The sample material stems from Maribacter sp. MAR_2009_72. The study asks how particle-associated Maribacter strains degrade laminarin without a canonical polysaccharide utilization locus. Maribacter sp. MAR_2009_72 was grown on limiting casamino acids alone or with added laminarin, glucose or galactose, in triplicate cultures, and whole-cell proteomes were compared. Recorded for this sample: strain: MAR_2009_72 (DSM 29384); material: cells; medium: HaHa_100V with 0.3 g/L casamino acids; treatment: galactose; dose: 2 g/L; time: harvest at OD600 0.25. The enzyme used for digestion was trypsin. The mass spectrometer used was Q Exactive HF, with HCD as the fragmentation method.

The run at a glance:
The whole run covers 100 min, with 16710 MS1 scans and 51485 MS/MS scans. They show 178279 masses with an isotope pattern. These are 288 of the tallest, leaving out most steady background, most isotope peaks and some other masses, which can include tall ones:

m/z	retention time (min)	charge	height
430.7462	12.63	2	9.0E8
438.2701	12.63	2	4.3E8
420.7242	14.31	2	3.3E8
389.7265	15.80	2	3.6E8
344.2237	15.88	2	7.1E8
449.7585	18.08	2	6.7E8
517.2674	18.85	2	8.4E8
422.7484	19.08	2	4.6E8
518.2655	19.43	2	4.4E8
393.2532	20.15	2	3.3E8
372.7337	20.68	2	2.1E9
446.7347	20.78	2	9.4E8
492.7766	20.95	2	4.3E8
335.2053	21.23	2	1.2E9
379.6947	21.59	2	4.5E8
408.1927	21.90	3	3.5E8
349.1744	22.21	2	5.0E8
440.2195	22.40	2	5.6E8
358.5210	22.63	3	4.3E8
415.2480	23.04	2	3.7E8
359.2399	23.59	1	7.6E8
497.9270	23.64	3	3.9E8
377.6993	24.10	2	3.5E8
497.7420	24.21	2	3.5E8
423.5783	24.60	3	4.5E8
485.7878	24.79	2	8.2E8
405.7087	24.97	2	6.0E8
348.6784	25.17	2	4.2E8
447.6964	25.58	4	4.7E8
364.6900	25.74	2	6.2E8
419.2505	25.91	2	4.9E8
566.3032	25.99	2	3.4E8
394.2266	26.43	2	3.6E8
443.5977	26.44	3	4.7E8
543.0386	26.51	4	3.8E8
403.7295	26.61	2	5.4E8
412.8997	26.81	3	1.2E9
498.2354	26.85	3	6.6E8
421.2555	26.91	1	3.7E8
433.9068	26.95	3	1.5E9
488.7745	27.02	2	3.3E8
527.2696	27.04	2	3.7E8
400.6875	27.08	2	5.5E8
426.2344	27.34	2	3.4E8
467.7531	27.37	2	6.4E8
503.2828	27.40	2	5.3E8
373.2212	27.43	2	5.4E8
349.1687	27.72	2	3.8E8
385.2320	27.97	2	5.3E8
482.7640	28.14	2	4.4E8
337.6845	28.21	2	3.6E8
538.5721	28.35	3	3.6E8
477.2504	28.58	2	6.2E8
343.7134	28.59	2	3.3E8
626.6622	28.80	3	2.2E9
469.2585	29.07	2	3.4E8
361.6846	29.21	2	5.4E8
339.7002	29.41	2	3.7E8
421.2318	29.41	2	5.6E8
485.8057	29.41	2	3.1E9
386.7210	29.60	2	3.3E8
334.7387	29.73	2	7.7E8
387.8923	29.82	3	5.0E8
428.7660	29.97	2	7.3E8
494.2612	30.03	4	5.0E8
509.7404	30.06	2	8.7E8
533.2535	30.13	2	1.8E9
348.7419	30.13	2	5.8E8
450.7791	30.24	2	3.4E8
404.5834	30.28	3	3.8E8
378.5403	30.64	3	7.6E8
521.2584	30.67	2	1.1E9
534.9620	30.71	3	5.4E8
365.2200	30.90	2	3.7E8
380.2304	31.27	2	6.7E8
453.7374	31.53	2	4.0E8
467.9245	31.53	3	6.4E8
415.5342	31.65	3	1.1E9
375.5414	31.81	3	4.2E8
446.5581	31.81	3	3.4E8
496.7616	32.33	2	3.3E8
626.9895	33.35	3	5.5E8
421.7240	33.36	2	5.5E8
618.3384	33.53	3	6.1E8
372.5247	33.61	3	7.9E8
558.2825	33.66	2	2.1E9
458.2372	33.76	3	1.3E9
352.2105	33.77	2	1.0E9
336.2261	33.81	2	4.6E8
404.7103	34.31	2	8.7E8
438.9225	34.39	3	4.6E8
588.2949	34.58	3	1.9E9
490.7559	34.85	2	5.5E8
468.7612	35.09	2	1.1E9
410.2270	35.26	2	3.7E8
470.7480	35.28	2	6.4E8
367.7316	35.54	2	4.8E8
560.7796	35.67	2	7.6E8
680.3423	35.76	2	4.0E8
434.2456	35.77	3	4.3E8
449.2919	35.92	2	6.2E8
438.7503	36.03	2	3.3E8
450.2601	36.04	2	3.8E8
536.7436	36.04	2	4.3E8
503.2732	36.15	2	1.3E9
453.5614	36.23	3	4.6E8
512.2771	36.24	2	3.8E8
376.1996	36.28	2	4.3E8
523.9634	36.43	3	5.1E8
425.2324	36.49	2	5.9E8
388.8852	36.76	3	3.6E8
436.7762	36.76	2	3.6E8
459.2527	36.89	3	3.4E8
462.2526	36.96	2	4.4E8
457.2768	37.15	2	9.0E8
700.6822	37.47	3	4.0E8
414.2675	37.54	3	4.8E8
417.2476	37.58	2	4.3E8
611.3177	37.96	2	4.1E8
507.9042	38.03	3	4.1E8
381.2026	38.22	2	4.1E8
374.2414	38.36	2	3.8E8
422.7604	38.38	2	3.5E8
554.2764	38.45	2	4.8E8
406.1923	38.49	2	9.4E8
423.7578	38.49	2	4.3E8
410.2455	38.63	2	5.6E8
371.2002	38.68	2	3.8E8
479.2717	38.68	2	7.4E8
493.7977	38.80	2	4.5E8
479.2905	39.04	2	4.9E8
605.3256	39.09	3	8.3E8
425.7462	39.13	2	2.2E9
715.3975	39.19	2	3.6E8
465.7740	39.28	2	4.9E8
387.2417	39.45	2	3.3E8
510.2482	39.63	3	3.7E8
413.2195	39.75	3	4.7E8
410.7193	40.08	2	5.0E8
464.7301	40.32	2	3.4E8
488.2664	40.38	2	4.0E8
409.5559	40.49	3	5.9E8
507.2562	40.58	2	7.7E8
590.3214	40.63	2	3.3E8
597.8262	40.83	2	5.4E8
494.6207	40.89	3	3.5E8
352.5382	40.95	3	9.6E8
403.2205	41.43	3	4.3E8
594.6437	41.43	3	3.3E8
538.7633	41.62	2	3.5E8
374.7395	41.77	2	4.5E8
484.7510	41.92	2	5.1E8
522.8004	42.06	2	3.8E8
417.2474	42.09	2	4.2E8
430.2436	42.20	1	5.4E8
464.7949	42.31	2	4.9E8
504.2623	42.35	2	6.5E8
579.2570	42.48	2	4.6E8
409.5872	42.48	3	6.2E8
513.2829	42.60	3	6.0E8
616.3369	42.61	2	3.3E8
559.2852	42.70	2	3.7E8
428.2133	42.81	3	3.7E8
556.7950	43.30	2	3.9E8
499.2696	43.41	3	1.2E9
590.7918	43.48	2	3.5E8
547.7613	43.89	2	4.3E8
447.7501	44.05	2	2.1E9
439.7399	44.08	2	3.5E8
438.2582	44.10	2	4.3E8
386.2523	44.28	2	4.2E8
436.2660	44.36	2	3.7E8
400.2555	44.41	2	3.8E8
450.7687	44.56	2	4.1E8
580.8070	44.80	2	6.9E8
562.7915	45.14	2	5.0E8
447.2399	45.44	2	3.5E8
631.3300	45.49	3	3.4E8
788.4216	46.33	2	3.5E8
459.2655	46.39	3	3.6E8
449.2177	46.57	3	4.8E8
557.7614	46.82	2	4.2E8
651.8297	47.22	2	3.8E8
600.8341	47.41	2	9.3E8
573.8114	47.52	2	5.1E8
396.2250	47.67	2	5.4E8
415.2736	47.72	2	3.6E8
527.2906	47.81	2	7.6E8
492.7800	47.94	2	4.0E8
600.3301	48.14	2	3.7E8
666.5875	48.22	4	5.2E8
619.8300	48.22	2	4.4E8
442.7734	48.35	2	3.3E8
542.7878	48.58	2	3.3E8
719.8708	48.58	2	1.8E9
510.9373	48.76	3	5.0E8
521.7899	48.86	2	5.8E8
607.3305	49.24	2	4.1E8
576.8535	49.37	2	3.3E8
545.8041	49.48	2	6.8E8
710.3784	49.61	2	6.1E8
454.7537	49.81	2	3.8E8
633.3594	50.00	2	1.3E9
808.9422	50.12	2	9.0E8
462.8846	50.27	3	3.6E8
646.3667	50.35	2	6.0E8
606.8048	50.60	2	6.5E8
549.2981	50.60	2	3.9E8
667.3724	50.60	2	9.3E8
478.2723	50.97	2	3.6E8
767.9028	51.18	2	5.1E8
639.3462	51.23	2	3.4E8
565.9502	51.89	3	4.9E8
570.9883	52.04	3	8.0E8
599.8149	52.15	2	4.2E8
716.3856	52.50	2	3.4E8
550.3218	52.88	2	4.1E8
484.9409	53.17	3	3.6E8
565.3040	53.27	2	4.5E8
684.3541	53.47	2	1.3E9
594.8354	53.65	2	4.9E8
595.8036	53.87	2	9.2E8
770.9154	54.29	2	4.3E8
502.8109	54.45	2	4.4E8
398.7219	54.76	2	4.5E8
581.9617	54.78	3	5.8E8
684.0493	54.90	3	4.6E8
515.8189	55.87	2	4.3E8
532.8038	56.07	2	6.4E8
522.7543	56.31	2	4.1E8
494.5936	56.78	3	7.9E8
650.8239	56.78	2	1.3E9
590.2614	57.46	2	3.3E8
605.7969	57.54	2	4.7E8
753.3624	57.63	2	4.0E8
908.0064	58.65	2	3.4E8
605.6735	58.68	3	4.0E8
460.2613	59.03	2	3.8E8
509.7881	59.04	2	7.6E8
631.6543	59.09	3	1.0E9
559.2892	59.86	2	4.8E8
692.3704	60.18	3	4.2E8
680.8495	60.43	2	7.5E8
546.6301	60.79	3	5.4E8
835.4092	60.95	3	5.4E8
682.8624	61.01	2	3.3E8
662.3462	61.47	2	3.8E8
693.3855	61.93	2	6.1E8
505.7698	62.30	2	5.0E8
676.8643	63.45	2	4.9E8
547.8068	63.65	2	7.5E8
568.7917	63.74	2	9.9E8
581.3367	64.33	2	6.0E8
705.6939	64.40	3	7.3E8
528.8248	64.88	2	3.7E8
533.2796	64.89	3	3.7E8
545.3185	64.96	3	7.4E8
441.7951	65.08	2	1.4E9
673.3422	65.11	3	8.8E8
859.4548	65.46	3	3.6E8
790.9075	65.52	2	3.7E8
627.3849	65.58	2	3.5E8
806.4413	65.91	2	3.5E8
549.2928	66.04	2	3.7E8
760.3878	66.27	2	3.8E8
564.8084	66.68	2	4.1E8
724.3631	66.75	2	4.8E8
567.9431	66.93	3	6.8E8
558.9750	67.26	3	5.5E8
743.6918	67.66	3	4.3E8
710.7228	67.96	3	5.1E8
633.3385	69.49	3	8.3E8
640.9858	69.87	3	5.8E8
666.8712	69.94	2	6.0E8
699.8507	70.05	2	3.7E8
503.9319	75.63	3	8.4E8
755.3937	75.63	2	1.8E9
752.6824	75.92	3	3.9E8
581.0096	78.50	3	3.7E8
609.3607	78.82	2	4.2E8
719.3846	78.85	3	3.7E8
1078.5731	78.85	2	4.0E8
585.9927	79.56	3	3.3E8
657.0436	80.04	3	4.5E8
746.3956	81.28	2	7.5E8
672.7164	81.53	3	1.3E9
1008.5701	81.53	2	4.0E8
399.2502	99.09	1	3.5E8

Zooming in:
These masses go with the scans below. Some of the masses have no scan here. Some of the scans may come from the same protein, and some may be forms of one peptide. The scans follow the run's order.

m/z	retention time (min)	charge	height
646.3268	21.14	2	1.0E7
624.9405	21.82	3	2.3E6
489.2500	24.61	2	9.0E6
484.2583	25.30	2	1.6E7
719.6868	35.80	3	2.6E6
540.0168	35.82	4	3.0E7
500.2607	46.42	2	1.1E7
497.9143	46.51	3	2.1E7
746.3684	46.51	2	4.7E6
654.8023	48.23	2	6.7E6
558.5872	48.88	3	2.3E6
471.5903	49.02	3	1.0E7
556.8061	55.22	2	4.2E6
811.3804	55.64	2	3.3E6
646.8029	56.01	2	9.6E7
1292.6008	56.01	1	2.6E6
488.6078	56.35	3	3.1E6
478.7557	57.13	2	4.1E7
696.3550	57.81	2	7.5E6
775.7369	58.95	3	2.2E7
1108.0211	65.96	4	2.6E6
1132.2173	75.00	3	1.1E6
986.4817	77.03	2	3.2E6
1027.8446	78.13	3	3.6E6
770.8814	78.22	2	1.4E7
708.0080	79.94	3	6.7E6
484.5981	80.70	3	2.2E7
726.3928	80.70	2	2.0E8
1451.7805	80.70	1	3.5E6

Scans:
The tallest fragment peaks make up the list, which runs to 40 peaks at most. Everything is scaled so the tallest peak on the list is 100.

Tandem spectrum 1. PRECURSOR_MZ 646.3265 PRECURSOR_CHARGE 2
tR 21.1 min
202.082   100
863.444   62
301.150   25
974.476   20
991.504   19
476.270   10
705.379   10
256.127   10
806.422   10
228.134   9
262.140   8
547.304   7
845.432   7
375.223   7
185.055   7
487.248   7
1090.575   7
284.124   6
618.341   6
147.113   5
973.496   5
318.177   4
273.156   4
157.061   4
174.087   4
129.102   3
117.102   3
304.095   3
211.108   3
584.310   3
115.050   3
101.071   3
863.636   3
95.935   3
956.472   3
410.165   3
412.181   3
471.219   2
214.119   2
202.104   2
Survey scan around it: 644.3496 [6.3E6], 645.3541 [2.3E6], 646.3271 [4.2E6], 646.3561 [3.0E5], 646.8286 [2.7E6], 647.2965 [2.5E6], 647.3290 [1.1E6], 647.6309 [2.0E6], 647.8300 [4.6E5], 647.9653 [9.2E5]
Identified fragments:
101.071 imm Q
129.102 y(1)-18
147.113 y(1)
174.087 a(2)
185.055 b(2)-17
202.082 b(2)
214.119 internal NV
228.134 internal VQ
262.140 y(2)
273.156 a(3)
284.124 b(3)-17
301.150 b(3)
375.223 y(3)
412.181 b(4)-17
476.270 y(4)
487.248 y(10)-18^2
547.304 y(5)
618.341 y(6)
705.379 y(7)
806.422 y(8)
845.432 y(9)-18
863.444 y(9)
973.496 y(10)-18
974.476 y(10)-17
991.504 y(10)
1090.575 y(11)
Rank 1: SNVQGTSAATLDK
Chance of being right: 0.99

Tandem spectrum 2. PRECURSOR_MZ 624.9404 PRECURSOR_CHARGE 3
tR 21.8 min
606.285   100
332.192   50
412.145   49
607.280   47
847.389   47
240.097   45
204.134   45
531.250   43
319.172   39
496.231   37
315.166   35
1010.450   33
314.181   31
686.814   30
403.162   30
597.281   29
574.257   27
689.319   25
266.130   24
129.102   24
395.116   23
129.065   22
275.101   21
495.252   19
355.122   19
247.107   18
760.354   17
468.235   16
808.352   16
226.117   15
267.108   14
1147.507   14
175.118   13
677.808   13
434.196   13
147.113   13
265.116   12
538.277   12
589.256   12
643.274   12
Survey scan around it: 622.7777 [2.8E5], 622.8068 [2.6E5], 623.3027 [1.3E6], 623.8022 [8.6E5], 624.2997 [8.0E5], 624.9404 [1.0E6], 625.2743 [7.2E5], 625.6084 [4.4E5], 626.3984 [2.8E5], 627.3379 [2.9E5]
Identified fragments:
129.065 internal GA
175.118 y(1)
226.117 internal PQ
240.097 b(2)-18
266.130 y(5)^2
319.172 y(3)
355.122 b(3)-18
412.145 b(4)-18
434.196 y(4)
531.250 y(5)
574.257 y(11)^2
677.808 y(13)-18^2
686.814 y(13)^2
689.319 y(7)
760.354 y(8)
808.352 y(16)^2
847.389 y(9)
1010.450 y(10)
1147.507 y(11)
Rank 1: EQDGAPQHYSAGTPDGSR
Chance of being right: 0.99

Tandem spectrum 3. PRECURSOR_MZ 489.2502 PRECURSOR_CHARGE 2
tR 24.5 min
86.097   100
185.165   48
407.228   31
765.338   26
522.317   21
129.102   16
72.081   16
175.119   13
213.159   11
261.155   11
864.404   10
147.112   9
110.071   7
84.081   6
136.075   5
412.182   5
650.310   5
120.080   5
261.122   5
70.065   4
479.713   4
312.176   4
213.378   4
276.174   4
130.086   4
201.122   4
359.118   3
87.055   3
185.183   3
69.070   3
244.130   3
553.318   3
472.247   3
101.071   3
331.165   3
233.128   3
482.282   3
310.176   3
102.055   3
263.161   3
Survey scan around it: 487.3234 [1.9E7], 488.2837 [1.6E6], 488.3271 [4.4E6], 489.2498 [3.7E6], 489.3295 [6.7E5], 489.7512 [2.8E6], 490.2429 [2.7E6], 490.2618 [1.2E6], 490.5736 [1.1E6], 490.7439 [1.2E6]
Identified fragments:
70.065 imm P
72.081 imm V
84.081 imm K-17
86.097 imm L/I
101.071 imm Q
129.102 y(1)-18
130.086 y(1)-17
136.075 imm Y
147.112 y(1)
185.165 a(2)
213.159 b(2)
233.128 internal PY-28
261.122 internal PY
310.176 y(2)
359.118 internal DQD
407.228 y(3)
650.310 y(5)
765.338 y(6)
864.404 y(7)
Rank 1: IVDQDPYK
Chance of being right: 0.99
From: succinate dehydrogenase (SAMN05192540_1253, A0A1H4LBE5, Maribacter dokdonensis)

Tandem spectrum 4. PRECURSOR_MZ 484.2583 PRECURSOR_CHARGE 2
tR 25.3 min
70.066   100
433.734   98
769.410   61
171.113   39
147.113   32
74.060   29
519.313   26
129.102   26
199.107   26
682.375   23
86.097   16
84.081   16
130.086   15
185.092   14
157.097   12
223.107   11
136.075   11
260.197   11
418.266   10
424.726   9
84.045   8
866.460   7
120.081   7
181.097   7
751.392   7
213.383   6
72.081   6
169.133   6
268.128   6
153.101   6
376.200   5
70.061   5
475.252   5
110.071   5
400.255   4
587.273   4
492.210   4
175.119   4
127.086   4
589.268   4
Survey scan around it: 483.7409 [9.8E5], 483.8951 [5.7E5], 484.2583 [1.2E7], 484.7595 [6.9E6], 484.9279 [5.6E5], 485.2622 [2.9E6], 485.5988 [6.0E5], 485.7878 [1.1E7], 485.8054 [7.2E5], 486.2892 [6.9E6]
Identified fragments:
70.066 imm P
74.060 a(1)
84.081 imm K-17
86.097 imm L/I
129.102 y(1)-18
130.086 y(1)-17
136.075 imm Y
147.113 y(1)
157.097 internal PS-28
171.113 a(2)
181.097 b(2)-18
185.092 internal PS
199.107 b(2)
260.197 y(2)
268.128 b(3)-18
376.200 y(7)-18^2
400.255 y(4)-18
418.266 y(4)
424.726 y(8)-18^2
433.734 y(8)^2
475.252 parent-18^2
519.313 y(5)
682.375 y(6)
751.392 y(7)-18
769.410 y(7)
866.460 y(8)
Rank 1: TPSYTGTLK
Chance of being right: 0.99

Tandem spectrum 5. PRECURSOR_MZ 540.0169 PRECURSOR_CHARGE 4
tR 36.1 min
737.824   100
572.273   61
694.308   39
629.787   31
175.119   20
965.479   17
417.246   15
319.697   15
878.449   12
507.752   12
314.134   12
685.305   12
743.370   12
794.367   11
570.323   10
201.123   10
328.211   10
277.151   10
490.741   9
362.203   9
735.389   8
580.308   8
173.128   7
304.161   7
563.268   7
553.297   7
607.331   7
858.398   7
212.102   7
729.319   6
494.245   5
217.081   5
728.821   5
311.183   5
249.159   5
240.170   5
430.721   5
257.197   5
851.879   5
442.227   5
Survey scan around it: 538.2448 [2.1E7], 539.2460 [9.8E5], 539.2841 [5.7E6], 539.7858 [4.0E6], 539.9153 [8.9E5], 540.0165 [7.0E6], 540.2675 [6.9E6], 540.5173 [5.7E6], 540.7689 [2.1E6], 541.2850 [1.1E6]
Identified fragments:
173.128 internal LS-28
175.119 y(1)
201.123 internal LS
217.081 internal TD
240.170 b(2)-17
257.197 b(2)
277.151 b(5)-17^2
304.161 y(2)
314.134 internal PTD
417.246 y(3)
442.227 internal KPTD
507.752 b(9)^2
553.297 b(5)-17
563.268 b(10)-18^2
570.323 b(5)
572.273 b(10)^2
580.308 y(4)
629.787 y(9)^2
685.305 y(10)-18^2
694.308 y(10)^2
728.821 y(11)-18^2
729.319 y(11)-18^2+i
737.824 y(11)^2
743.370 y(5)
794.367 y(12)^2
851.879 y(13)^2
858.398 y(6)
Rank 1: KKPTDLSEDERDYYLER
Chance of being right: 0.99
From: succinate dehydrogenase (SAMN05192540_1253, A0A1H4LBE5, Maribacter dokdonensis)

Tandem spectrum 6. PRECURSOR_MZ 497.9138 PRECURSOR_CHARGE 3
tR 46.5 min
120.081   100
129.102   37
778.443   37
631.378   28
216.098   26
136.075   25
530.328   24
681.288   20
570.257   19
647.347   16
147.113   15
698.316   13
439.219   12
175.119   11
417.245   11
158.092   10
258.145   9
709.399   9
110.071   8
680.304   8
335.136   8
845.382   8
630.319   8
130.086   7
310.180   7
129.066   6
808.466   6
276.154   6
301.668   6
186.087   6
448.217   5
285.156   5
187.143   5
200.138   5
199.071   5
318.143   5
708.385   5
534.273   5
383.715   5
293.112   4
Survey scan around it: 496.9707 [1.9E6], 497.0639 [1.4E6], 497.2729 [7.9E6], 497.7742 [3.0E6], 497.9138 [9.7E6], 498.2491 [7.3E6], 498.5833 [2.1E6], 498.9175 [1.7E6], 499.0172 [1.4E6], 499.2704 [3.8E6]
Identified fragments:
120.081 imm F
129.102 y(1)-18
130.086 y(1)-17
136.075 imm Y
147.113 y(1)
200.138 b(2)
258.145 y(2)-18
276.154 y(2)
285.156 internal GNL
293.112 internal YE
335.136 internal YGN
439.219 y(3)
448.217 internal YGNL
534.273 b(5)
570.257 y(4)
630.319 b(6)-17
647.347 b(6)
680.304 y(5)-18
681.288 y(5)-17
698.316 y(5)
845.382 y(6)
Rank 1: AKYGNLFQMYEK
Chance of being right: 0.99
From: succinate dehydrogenase (SAMN05192540_1253, A0A1H4LBE5, Maribacter dokdonensis)
Likely also present: TNFTLLER, charge 2, m/z 497.27; its peaks: y(1) 175.119, b(2) 216.098, y(3) 417.245, y(4) 530.328, y(5) 631.378, y(6) 778.443

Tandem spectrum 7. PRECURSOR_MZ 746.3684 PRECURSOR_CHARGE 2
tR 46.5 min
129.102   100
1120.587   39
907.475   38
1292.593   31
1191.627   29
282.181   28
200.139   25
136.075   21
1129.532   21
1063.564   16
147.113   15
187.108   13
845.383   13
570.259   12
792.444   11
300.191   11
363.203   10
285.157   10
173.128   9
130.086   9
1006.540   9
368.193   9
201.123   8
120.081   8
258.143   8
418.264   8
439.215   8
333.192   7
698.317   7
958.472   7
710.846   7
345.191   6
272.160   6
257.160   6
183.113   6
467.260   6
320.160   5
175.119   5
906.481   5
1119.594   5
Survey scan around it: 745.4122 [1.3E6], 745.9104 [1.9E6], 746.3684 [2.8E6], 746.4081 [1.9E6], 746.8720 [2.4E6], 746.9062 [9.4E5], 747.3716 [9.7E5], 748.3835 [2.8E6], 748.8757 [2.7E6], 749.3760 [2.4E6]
The same neutral mass as scan 6, in a different charge state and at about the same time. The peaks in common include that scan's b(2), y(1), y(3), y(4), y(5) and y(6).
Identified fragments:
120.081 imm F
129.102 y(1)-18
130.086 y(1)-17
136.075 imm Y
147.113 y(1)
183.113 b(2)-17
200.139 b(2)
258.143 y(2)-18
285.157 internal GNL
345.191 b(3)-18
363.203 b(3)
439.215 y(3)
570.259 y(4)
698.317 y(5)
710.846 y(11)^2
845.383 y(6)
958.472 y(7)
1129.532 y(9)
1292.593 y(10)
Rank 1: AKYGNLFQMYEK
Chance of being right: 0.99
From: succinate dehydrogenase (SAMN05192540_1253, A0A1H4LBE5, Maribacter dokdonensis)

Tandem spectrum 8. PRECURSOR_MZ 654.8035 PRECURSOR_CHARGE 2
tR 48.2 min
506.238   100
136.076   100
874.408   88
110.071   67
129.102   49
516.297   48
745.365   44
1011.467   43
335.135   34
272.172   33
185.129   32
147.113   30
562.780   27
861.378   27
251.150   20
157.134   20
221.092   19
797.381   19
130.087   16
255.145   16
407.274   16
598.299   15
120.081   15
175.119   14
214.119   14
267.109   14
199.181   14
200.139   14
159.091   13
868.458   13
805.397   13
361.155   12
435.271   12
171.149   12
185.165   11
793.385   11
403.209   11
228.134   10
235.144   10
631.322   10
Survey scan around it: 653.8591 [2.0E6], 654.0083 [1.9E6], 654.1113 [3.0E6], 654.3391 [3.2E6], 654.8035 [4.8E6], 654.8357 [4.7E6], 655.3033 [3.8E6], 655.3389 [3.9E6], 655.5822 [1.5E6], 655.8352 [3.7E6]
Identified fragments:
120.081 imm F
129.102 y(1)-18
130.087 y(1)-17
136.076 imm Y
147.113 y(1)
221.092 b(2)
335.135 b(3)
797.381 y(6)-64
861.378 y(6)
Rank 1: YGNLFQM[+15.9949]YEK
Chance of being right: 0.90
From: succinate dehydrogenase (SAMN05192540_1253, A0A1H4LBE5, Maribacter dokdonensis)

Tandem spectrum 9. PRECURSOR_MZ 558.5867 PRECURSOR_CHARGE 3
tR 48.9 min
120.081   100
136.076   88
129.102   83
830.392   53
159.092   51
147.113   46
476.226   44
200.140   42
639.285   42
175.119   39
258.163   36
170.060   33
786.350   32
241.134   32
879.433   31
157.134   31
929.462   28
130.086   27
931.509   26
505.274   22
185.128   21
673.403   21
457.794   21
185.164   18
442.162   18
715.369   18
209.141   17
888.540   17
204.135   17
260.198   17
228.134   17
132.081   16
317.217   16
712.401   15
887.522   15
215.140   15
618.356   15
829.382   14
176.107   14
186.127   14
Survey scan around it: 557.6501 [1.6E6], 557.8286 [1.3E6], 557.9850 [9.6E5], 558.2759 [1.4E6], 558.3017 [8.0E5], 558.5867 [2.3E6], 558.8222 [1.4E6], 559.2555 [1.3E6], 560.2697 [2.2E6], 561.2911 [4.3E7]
Identified fragments:
120.081 imm F
136.076 imm Y
159.092 imm W
175.119 y(1)
476.226 y(3)
639.285 y(4)
786.350 y(5)
Rank 1: IDKEGDTEFYWDR
Chance of being right: 0.85
From: histidine kinase (SAMN05192545_0442, A0ABY0U221, Maribacter dokdonensis)

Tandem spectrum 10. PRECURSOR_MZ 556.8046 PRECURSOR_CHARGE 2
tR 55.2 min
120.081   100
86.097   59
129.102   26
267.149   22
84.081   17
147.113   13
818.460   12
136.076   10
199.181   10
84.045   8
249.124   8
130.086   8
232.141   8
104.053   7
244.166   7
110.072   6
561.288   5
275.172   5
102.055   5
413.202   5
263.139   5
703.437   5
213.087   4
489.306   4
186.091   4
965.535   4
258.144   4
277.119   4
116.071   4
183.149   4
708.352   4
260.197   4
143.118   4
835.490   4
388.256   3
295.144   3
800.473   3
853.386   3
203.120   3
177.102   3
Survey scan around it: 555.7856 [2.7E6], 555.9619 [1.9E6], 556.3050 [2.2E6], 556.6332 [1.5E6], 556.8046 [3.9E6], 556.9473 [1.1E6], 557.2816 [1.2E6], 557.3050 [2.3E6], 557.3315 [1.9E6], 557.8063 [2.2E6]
Identified fragments:
84.045 imm Q-17
84.081 imm K-17
86.097 imm L/I
120.081 imm F
129.102 y(1)-18
130.086 y(1)-17
147.113 y(1)
258.144 y(2)-17
267.149 a(2)
275.172 y(2)
295.144 b(2)
388.256 y(3)
489.306 y(4)
703.437 y(6)
818.460 y(7)
965.535 y(8)
Rank 1: FFDTLTIQK
Chance of being right: 0.99
From: ABC-type bacteriocin/lantibiotic exporter, contains an N-terminal double-glycine peptidase domain (SAMN05192545_3757, A0ABY0UZI0, Maribacter dokdonensis)

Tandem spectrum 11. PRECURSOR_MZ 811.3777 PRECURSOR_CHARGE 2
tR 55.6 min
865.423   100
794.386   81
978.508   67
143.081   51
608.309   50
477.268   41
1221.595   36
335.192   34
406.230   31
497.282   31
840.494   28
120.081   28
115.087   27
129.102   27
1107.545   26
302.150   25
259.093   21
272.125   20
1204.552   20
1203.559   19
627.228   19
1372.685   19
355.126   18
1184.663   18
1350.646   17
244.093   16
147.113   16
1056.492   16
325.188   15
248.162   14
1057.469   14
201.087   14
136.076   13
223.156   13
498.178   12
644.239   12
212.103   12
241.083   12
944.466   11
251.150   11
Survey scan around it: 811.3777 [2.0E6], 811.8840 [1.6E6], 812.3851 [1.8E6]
Identified fragments:
115.087 a(2)
129.102 y(1)-18
143.081 b(2)
147.113 y(1)
201.087 internal AE
241.083 internal EE-18
244.093 internal EN
248.162 y(2)
259.093 internal EE
272.125 b(3)
335.192 y(3)
406.230 y(4)
477.268 y(5)
608.309 y(6)
627.228 b(6)-17
794.386 y(7)
865.423 y(8)
978.508 y(9)
1107.545 y(10)
1221.595 y(11)
1350.646 y(12)
Rank 1: AAEENELAWMAASTK
Chance of being right: 0.99

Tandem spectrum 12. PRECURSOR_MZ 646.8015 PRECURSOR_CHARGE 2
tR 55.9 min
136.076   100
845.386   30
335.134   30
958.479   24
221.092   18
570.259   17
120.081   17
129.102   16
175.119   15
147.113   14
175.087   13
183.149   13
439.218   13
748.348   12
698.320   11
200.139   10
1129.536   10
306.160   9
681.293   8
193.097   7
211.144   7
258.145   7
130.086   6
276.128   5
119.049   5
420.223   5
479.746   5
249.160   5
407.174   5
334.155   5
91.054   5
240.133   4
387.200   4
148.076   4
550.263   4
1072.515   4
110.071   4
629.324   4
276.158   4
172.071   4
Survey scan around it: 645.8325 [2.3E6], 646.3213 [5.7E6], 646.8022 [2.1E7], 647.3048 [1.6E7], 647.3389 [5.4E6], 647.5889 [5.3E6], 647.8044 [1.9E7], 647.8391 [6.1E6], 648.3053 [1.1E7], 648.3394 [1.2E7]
Against scan 8, this peptide measures about 16.00 Da lighter. Recurring here: that scan's b(2), b(3) and y(1). Shifted by that mass: scan 8's y(6) to 845.386.
Identified fragments:
120.081 imm F
129.102 y(1)-18
130.086 y(1)-17
136.076 imm Y
147.113 y(1)
172.071 internal GN
193.097 a(2)
221.092 b(2)
258.145 y(2)-18
276.158 y(2)
335.134 b(3)
407.174 internal FQM
439.218 y(3)
479.746 y(7)^2
570.259 y(4)
681.293 y(5)-17
698.320 y(5)
845.386 y(6)
958.479 y(7)
1072.515 y(8)
1129.536 y(9)
Rank 1: YGNLFQMYEK
Chance of being right: 0.99
From: succinate dehydrogenase (SAMN05192540_1253, A0A1H4LBE5, Maribacter dokdonensis)

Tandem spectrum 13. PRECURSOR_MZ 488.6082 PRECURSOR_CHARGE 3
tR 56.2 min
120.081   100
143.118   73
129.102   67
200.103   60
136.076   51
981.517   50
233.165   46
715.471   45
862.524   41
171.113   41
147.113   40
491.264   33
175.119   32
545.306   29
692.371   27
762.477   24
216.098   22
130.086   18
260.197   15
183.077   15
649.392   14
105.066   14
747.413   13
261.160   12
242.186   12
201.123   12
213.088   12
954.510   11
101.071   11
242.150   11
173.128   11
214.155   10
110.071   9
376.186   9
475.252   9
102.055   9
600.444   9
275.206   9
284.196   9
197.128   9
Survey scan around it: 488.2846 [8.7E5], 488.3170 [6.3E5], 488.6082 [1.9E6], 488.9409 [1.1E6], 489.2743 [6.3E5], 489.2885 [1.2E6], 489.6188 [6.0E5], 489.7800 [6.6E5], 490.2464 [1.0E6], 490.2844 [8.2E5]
Identified fragments:
101.071 imm Q
110.071 imm H
129.102 y(1)-18
130.086 y(1)-17
143.118 a(2)
147.113 y(1)
171.113 b(2)
214.155 a(3)
242.150 b(3)
491.264 y(8)^2
981.517 y(8)
Rank 1: AVAQIPDLQHLMK
Chance of being right: 0.90

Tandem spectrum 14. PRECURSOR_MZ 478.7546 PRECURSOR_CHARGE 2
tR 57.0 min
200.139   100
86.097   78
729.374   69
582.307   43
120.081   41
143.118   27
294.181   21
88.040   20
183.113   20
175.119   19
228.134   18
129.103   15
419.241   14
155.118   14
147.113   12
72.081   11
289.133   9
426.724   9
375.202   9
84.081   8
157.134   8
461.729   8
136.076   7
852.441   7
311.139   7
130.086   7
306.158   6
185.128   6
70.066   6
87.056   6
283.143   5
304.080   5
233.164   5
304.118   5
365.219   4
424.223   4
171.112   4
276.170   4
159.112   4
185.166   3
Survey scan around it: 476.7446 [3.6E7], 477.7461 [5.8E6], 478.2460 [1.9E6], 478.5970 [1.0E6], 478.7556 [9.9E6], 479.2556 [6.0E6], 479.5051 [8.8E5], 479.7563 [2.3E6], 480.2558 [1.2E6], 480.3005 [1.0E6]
Identified fragments:
86.097 imm L/I
87.056 a(1)
120.081 imm F
136.076 imm Y
175.119 y(1)
200.139 a(2)
228.134 b(2)
283.143 y(4)-17^2
289.133 y(2)-17
306.158 y(2)
311.139 internal FY
375.202 b(3)
419.241 y(3)
424.223 internal LFY
582.307 y(4)
729.374 y(5)
Rank 1: NLFYIMR
Chance of being right: 0.99

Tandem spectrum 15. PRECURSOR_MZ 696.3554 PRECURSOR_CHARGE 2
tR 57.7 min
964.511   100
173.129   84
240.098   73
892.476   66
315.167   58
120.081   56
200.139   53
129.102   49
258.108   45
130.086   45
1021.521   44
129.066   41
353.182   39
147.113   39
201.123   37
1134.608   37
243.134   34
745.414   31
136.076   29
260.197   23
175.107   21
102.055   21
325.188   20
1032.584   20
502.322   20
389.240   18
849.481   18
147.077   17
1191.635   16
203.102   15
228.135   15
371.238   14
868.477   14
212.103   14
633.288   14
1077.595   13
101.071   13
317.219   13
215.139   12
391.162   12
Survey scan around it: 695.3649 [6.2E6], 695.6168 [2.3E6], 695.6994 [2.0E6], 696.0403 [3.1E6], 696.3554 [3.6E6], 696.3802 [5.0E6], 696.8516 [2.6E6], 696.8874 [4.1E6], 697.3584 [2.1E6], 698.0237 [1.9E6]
Identified fragments:
101.071 imm Q
102.055 a(1)
120.081 imm F
129.102 y(1)-18
130.086 y(1)-17
147.113 y(1)
215.139 internal LE-28
240.098 b(2)-18
243.134 internal LE
258.108 b(2)
260.197 y(2)
353.182 b(3)-18
389.240 y(3)
391.162 internal EFN
502.322 y(4)
745.414 y(6)
892.476 y(7)
1021.521 y(8)
1134.608 y(9)
Rank 1: EQLEFNEIELK
Chance of being right: 0.99
From: succinate dehydrogenase (SAMN05192540_1253, A0A1H4LBE5, Maribacter dokdonensis)

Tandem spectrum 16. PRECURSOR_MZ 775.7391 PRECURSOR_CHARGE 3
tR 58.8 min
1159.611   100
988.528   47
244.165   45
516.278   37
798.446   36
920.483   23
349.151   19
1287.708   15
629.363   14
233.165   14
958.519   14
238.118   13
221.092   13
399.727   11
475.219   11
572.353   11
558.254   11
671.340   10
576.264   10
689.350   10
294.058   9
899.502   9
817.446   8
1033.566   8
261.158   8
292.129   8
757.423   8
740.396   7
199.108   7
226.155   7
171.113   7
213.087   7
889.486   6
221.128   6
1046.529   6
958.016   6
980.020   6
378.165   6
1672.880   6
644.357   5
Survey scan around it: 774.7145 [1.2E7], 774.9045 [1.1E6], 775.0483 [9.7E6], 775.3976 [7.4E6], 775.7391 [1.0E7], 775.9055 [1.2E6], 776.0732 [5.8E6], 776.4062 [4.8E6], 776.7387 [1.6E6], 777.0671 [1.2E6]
Identified fragments:
171.113 internal GL
199.108 internal PT
221.092 b(2)
226.155 internal KP
349.151 b(3)
378.165 internal TFE
399.727 y(7)^2
475.219 internal PTFE
572.353 y(5)
576.264 internal PTFET
644.357 y(11)^2
689.350 internal PTFETL
798.446 y(7)
889.486 y(15)^2
899.502 y(8)
980.020 y(17)-17^2
988.528 y(17)^2
1159.611 y(10)
1287.708 y(11)
Rank 1: YGQPTFETLKPYTPEGLNLR via the M+1 peak
Chance of being right: 0.90

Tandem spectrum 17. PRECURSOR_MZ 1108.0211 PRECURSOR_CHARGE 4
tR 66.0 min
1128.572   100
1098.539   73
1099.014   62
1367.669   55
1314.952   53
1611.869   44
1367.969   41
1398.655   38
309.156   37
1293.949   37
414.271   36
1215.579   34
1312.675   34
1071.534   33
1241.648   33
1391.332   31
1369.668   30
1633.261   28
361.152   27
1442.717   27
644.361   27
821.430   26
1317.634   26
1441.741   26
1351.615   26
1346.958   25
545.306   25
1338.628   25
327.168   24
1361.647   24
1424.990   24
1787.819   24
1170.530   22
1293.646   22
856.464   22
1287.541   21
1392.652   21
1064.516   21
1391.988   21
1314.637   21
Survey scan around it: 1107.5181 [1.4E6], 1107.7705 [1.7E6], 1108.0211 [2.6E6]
Identified fragments: -
Rank 1: unidentified

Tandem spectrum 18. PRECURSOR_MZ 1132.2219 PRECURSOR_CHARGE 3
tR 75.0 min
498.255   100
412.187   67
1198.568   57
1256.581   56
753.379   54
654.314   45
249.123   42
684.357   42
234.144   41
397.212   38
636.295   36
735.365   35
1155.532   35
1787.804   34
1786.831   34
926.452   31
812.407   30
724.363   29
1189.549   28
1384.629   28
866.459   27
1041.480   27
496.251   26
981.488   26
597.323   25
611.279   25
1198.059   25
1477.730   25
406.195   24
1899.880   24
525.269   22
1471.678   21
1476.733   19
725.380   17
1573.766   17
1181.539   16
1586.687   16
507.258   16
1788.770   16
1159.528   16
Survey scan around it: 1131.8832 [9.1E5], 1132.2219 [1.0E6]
Identified fragments: -
Rank 1: not identified

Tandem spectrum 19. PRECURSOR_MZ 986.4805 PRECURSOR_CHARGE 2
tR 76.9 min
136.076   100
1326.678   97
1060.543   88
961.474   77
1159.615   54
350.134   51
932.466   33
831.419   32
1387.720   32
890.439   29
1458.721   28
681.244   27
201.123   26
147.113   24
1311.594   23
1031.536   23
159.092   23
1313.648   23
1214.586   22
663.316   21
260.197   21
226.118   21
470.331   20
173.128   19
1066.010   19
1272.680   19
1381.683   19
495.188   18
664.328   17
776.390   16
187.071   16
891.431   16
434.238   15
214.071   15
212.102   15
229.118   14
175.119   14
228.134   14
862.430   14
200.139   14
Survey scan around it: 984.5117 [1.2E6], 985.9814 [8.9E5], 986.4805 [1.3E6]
Identified fragments:
136.076 imm Y
147.113 y(1)
159.092 imm W
187.071 b(2)
200.139 internal NL-28
201.123 internal DL-28
228.134 internal NL
229.118 internal DL
350.134 b(3)
434.238 y(3)
495.188 b(4)-18
663.316 y(5)
681.244 b(6)-18
776.390 y(6)
890.439 y(7)
961.474 y(8)
1060.543 y(9)
1159.615 y(10)
1272.680 y(11)
1387.720 y(12)
Rank 1: EGYYADLVVANLNDTWK via the M+1 peak
Chance of being right: 0.99

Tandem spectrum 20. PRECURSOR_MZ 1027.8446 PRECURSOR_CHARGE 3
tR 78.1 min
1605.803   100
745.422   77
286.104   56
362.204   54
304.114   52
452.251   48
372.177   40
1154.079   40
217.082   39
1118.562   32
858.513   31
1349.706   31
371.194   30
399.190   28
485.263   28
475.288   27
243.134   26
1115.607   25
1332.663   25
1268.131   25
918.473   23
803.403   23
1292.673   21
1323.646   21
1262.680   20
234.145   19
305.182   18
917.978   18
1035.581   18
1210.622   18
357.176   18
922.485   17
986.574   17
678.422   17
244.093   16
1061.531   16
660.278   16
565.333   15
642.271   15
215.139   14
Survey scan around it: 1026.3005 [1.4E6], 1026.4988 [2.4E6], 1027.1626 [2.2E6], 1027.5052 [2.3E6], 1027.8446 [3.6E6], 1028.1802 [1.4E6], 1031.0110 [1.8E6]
Identified fragments:
215.139 internal EL-28
217.082 b(2)
234.145 y(2)
243.134 internal EL
244.093 internal QD
286.104 b(3)-18
304.114 b(3)
305.182 y(3)
357.176 internal IQD
371.194 internal QEL
372.177 internal ELE
399.190 b(4)-18
452.251 y(4)
565.333 y(5)
642.271 b(6)-18
660.278 b(6)
678.422 y(6)
803.403 y(14)^2
917.978 y(16)^2
918.473 y(16)^2+i
922.485 y(8)
1035.581 y(9)
1061.531 y(19)^2
1118.562 y(20)^2
1154.079 y(21)^2
1210.622 y(22)^2
1268.131 y(23)^2
1292.673 y(11)
1323.646 y(24)-17^2
1605.803 y(14)
Rank 1: TDSIQDLANATDTKPTDQELEDLIFASK via the M+2 peak
Chance of being right: 0.99

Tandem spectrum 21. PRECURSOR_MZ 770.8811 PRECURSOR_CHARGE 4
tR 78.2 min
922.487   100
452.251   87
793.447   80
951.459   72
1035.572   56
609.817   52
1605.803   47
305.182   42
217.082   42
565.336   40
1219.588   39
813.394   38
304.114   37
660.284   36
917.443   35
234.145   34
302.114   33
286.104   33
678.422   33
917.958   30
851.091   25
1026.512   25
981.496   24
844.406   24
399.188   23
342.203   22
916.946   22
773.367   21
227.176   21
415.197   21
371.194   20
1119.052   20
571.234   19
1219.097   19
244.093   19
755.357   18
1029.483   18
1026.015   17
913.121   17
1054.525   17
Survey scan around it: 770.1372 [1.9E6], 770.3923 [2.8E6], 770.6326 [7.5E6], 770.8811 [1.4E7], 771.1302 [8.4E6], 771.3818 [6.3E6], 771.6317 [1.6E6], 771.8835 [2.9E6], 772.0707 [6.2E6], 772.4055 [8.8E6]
Identified fragments:
217.082 b(2)
227.176 internal LI
234.145 y(2)
244.093 internal QD
286.104 b(3)-18
304.114 b(3)
305.182 y(3)
342.203 internal DLI
371.194 internal QEL
399.188 b(4)-18
452.251 y(4)
565.336 y(5)
571.234 internal PTDQE
660.284 b(6)
678.422 y(6)
755.357 b(7)-18
773.367 b(7)
793.447 y(7)
844.406 b(8)
922.487 y(8)
1026.015 y(18)^2
1026.512 y(18)^2+i
1029.483 b(10)
1035.572 y(9)
1605.803 y(14)
Rank 1: TDSIQDLANATDTKPTDQELEDLIFASK via the M+1 peak
Chance of being right: 0.98

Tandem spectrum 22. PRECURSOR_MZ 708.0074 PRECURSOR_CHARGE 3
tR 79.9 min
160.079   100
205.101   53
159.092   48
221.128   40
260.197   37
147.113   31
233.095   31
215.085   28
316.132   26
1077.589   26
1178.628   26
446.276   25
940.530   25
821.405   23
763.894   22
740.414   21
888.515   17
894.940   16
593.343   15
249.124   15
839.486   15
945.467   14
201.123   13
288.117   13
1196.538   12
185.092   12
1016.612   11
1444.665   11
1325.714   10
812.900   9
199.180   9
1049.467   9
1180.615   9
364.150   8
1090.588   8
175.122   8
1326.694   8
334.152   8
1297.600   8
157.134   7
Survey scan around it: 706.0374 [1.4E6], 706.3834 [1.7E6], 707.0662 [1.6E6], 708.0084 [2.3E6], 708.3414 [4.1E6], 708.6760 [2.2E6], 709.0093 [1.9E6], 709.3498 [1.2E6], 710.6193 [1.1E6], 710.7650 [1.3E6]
Identified fragments:
147.113 y(1)
159.092 imm W
201.123 internal TV
205.101 a(2)
215.085 b(2)-18
221.128 internal TF-28
233.095 b(2)
249.124 internal TF
260.197 y(2)
316.132 b(3)-18
364.150 internal TFD
446.276 y(3)
593.343 y(4)
740.414 y(5)
763.894 y(12)^2
812.900 y(13)-17^2
821.405 y(13)^2
839.486 y(6)
894.940 y(14)^2
940.530 y(7)
945.467 y(15)^2
1077.589 y(8)
1178.628 y(9)
1325.714 y(10)
Rank 1: MTTFDSNFTHTVFFWLK
Chance of being right: 0.99

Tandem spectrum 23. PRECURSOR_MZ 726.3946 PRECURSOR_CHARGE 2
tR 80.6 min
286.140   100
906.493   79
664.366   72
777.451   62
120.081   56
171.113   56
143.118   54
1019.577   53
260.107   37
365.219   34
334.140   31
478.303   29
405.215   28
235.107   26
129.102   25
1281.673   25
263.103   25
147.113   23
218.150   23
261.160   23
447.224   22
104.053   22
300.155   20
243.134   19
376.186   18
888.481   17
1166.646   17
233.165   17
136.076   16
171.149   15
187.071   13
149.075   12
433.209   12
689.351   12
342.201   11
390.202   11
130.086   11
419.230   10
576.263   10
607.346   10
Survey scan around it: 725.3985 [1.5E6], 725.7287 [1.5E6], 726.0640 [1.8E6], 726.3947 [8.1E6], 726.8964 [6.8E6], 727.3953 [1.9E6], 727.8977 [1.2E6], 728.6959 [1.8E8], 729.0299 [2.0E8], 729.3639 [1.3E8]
Identified fragments:
120.081 imm F
129.102 y(1)-18
130.086 y(1)-17
143.118 a(2)
147.113 y(1)
171.113 b(2)
187.071 internal AD
218.150 y(2)
233.165 internal FL-28
235.107 internal DF-28
243.134 internal LE
261.160 internal FL
263.103 internal DF
286.140 b(3)
300.155 internal ELG
334.140 internal ADF
365.219 y(3)
376.186 internal DFL
390.202 internal FLE
405.215 a(4)
433.209 b(4)
447.224 internal ADFL
478.303 y(4)
607.346 y(5)
664.366 y(6)
777.451 y(7)
888.481 y(8)-18
906.493 y(8)
1019.577 y(9)
1166.646 y(10)
1281.673 y(11)
Rank 1: VADFLELGELFAK
Chance of being right: 0.99
From: succinate dehydrogenase (SAMN05192540_1253, A0A1H4LBE5, Maribacter dokdonensis)

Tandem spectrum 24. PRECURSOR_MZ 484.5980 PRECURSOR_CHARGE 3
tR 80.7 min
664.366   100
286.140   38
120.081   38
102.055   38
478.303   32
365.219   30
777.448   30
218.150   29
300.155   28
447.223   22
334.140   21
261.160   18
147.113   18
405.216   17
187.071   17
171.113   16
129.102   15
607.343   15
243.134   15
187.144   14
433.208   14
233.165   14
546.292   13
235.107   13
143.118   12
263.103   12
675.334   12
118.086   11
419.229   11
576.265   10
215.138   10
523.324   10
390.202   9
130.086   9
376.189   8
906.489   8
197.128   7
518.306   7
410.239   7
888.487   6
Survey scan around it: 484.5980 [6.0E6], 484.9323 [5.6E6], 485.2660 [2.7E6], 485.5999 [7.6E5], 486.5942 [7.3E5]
Same neutral mass as scan 23, in a different charge state and at about the same time. Shared peaks include scan 23's y(1), y(2), y(3), y(4), y(5), y(6), y(7) and y(8).
Identified fragments:
102.055 imm E
120.081 imm F
129.102 y(1)-18
130.086 y(1)-17
143.118 a(2)
147.113 y(1)
171.113 b(2)
187.071 internal AD
215.138 internal LE-28
218.150 y(2)
233.165 internal FL-28
235.107 internal DF-28
243.134 internal LE
261.160 internal FL
263.103 internal DF
286.140 b(3)
300.155 internal ELG
334.140 internal ADF
365.219 y(3)
376.189 internal DFL
390.202 internal FLE
405.216 a(4)
433.208 b(4)
447.223 internal ADFL
478.303 y(4)
546.292 b(5)
607.343 y(5)
664.366 y(6)
675.334 b(6)
777.448 y(7)
888.487 y(8)-18
906.489 y(8)
Rank 1: VADFLELGELFAK
Chance of being right: 0.99
From: succinate dehydrogenase (SAMN05192540_1253, A0A1H4LBE5, Maribacter dokdonensis)

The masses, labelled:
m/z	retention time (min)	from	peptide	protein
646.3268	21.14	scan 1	SNVQGTSAATLDK	-
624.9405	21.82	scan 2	EQDGAPQHYSAGTPDGSR	-
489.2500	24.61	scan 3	IVDQDPYK	succinate dehydrogenase (A0A1H4LBE5)
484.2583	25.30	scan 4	TPSYTGTLK	-
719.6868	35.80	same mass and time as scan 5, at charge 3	KKPTDLSEDERDYYLER	succinate dehydrogenase (A0A1H4LBE5)
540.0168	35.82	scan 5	KKPTDLSEDERDYYLER	succinate dehydrogenase (A0A1H4LBE5)
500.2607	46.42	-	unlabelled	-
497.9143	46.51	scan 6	AKYGNLFQMYEK	succinate dehydrogenase (A0A1H4LBE5)
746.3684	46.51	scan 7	AKYGNLFQMYEK	succinate dehydrogenase (A0A1H4LBE5)
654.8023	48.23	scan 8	YGNLFQM[+15.9949]YEK	succinate dehydrogenase (A0A1H4LBE5)
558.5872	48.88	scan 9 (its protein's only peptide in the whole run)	IDKEGDTEFYWDR	histidine kinase (A0ABY0U221) (rests on one peptide)
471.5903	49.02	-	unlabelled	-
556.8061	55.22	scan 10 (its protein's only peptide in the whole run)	FFDTLTIQK	ABC-type bacteriocin/lantibiotic exporter, contains an N-terminal double-glycine peptidase domain (A0ABY0UZI0) (rests on one peptide)
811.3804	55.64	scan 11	AAEENELAWMAASTK	-
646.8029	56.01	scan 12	YGNLFQMYEK	succinate dehydrogenase (A0A1H4LBE5)
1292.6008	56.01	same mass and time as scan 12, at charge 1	YGNLFQMYEK	succinate dehydrogenase (A0A1H4LBE5)
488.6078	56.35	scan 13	AVAQIPDLQHLMK	-
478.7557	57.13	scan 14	NLFYIMR	-
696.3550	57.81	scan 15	EQLEFNEIELK	succinate dehydrogenase (A0A1H4LBE5)
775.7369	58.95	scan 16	YGQPTFETLKPYTPEGLNLR via the M+1 peak	-
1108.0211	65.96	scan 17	unlabelled	-
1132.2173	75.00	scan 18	unlabelled	-
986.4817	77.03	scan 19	EGYYADLVVANLNDTWK via the M+1 peak	-
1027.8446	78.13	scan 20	TDSIQDLANATDTKPTDQELEDLIFASK via the M+2 peak	-
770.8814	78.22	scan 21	TDSIQDLANATDTKPTDQELEDLIFASK via the M+1 peak	-
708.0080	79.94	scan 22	MTTFDSNFTHTVFFWLK	-
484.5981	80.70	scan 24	VADFLELGELFAK	succinate dehydrogenase (A0A1H4LBE5)
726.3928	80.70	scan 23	VADFLELGELFAK	succinate dehydrogenase (A0A1H4LBE5)
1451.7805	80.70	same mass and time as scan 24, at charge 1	VADFLELGELFAK	succinate dehydrogenase (A0A1H4LBE5)

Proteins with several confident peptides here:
- Scans 3, 5, 6, 7, 8, 12, 15, 23 and 24: 6 peptides of succinate dehydrogenase (SAMN05192540_1253, A0A1H4LBE5, Maribacter dokdonensis). These scans cover residues 311-327, 401-420, 589-601 and 656-666 of its 671 residues.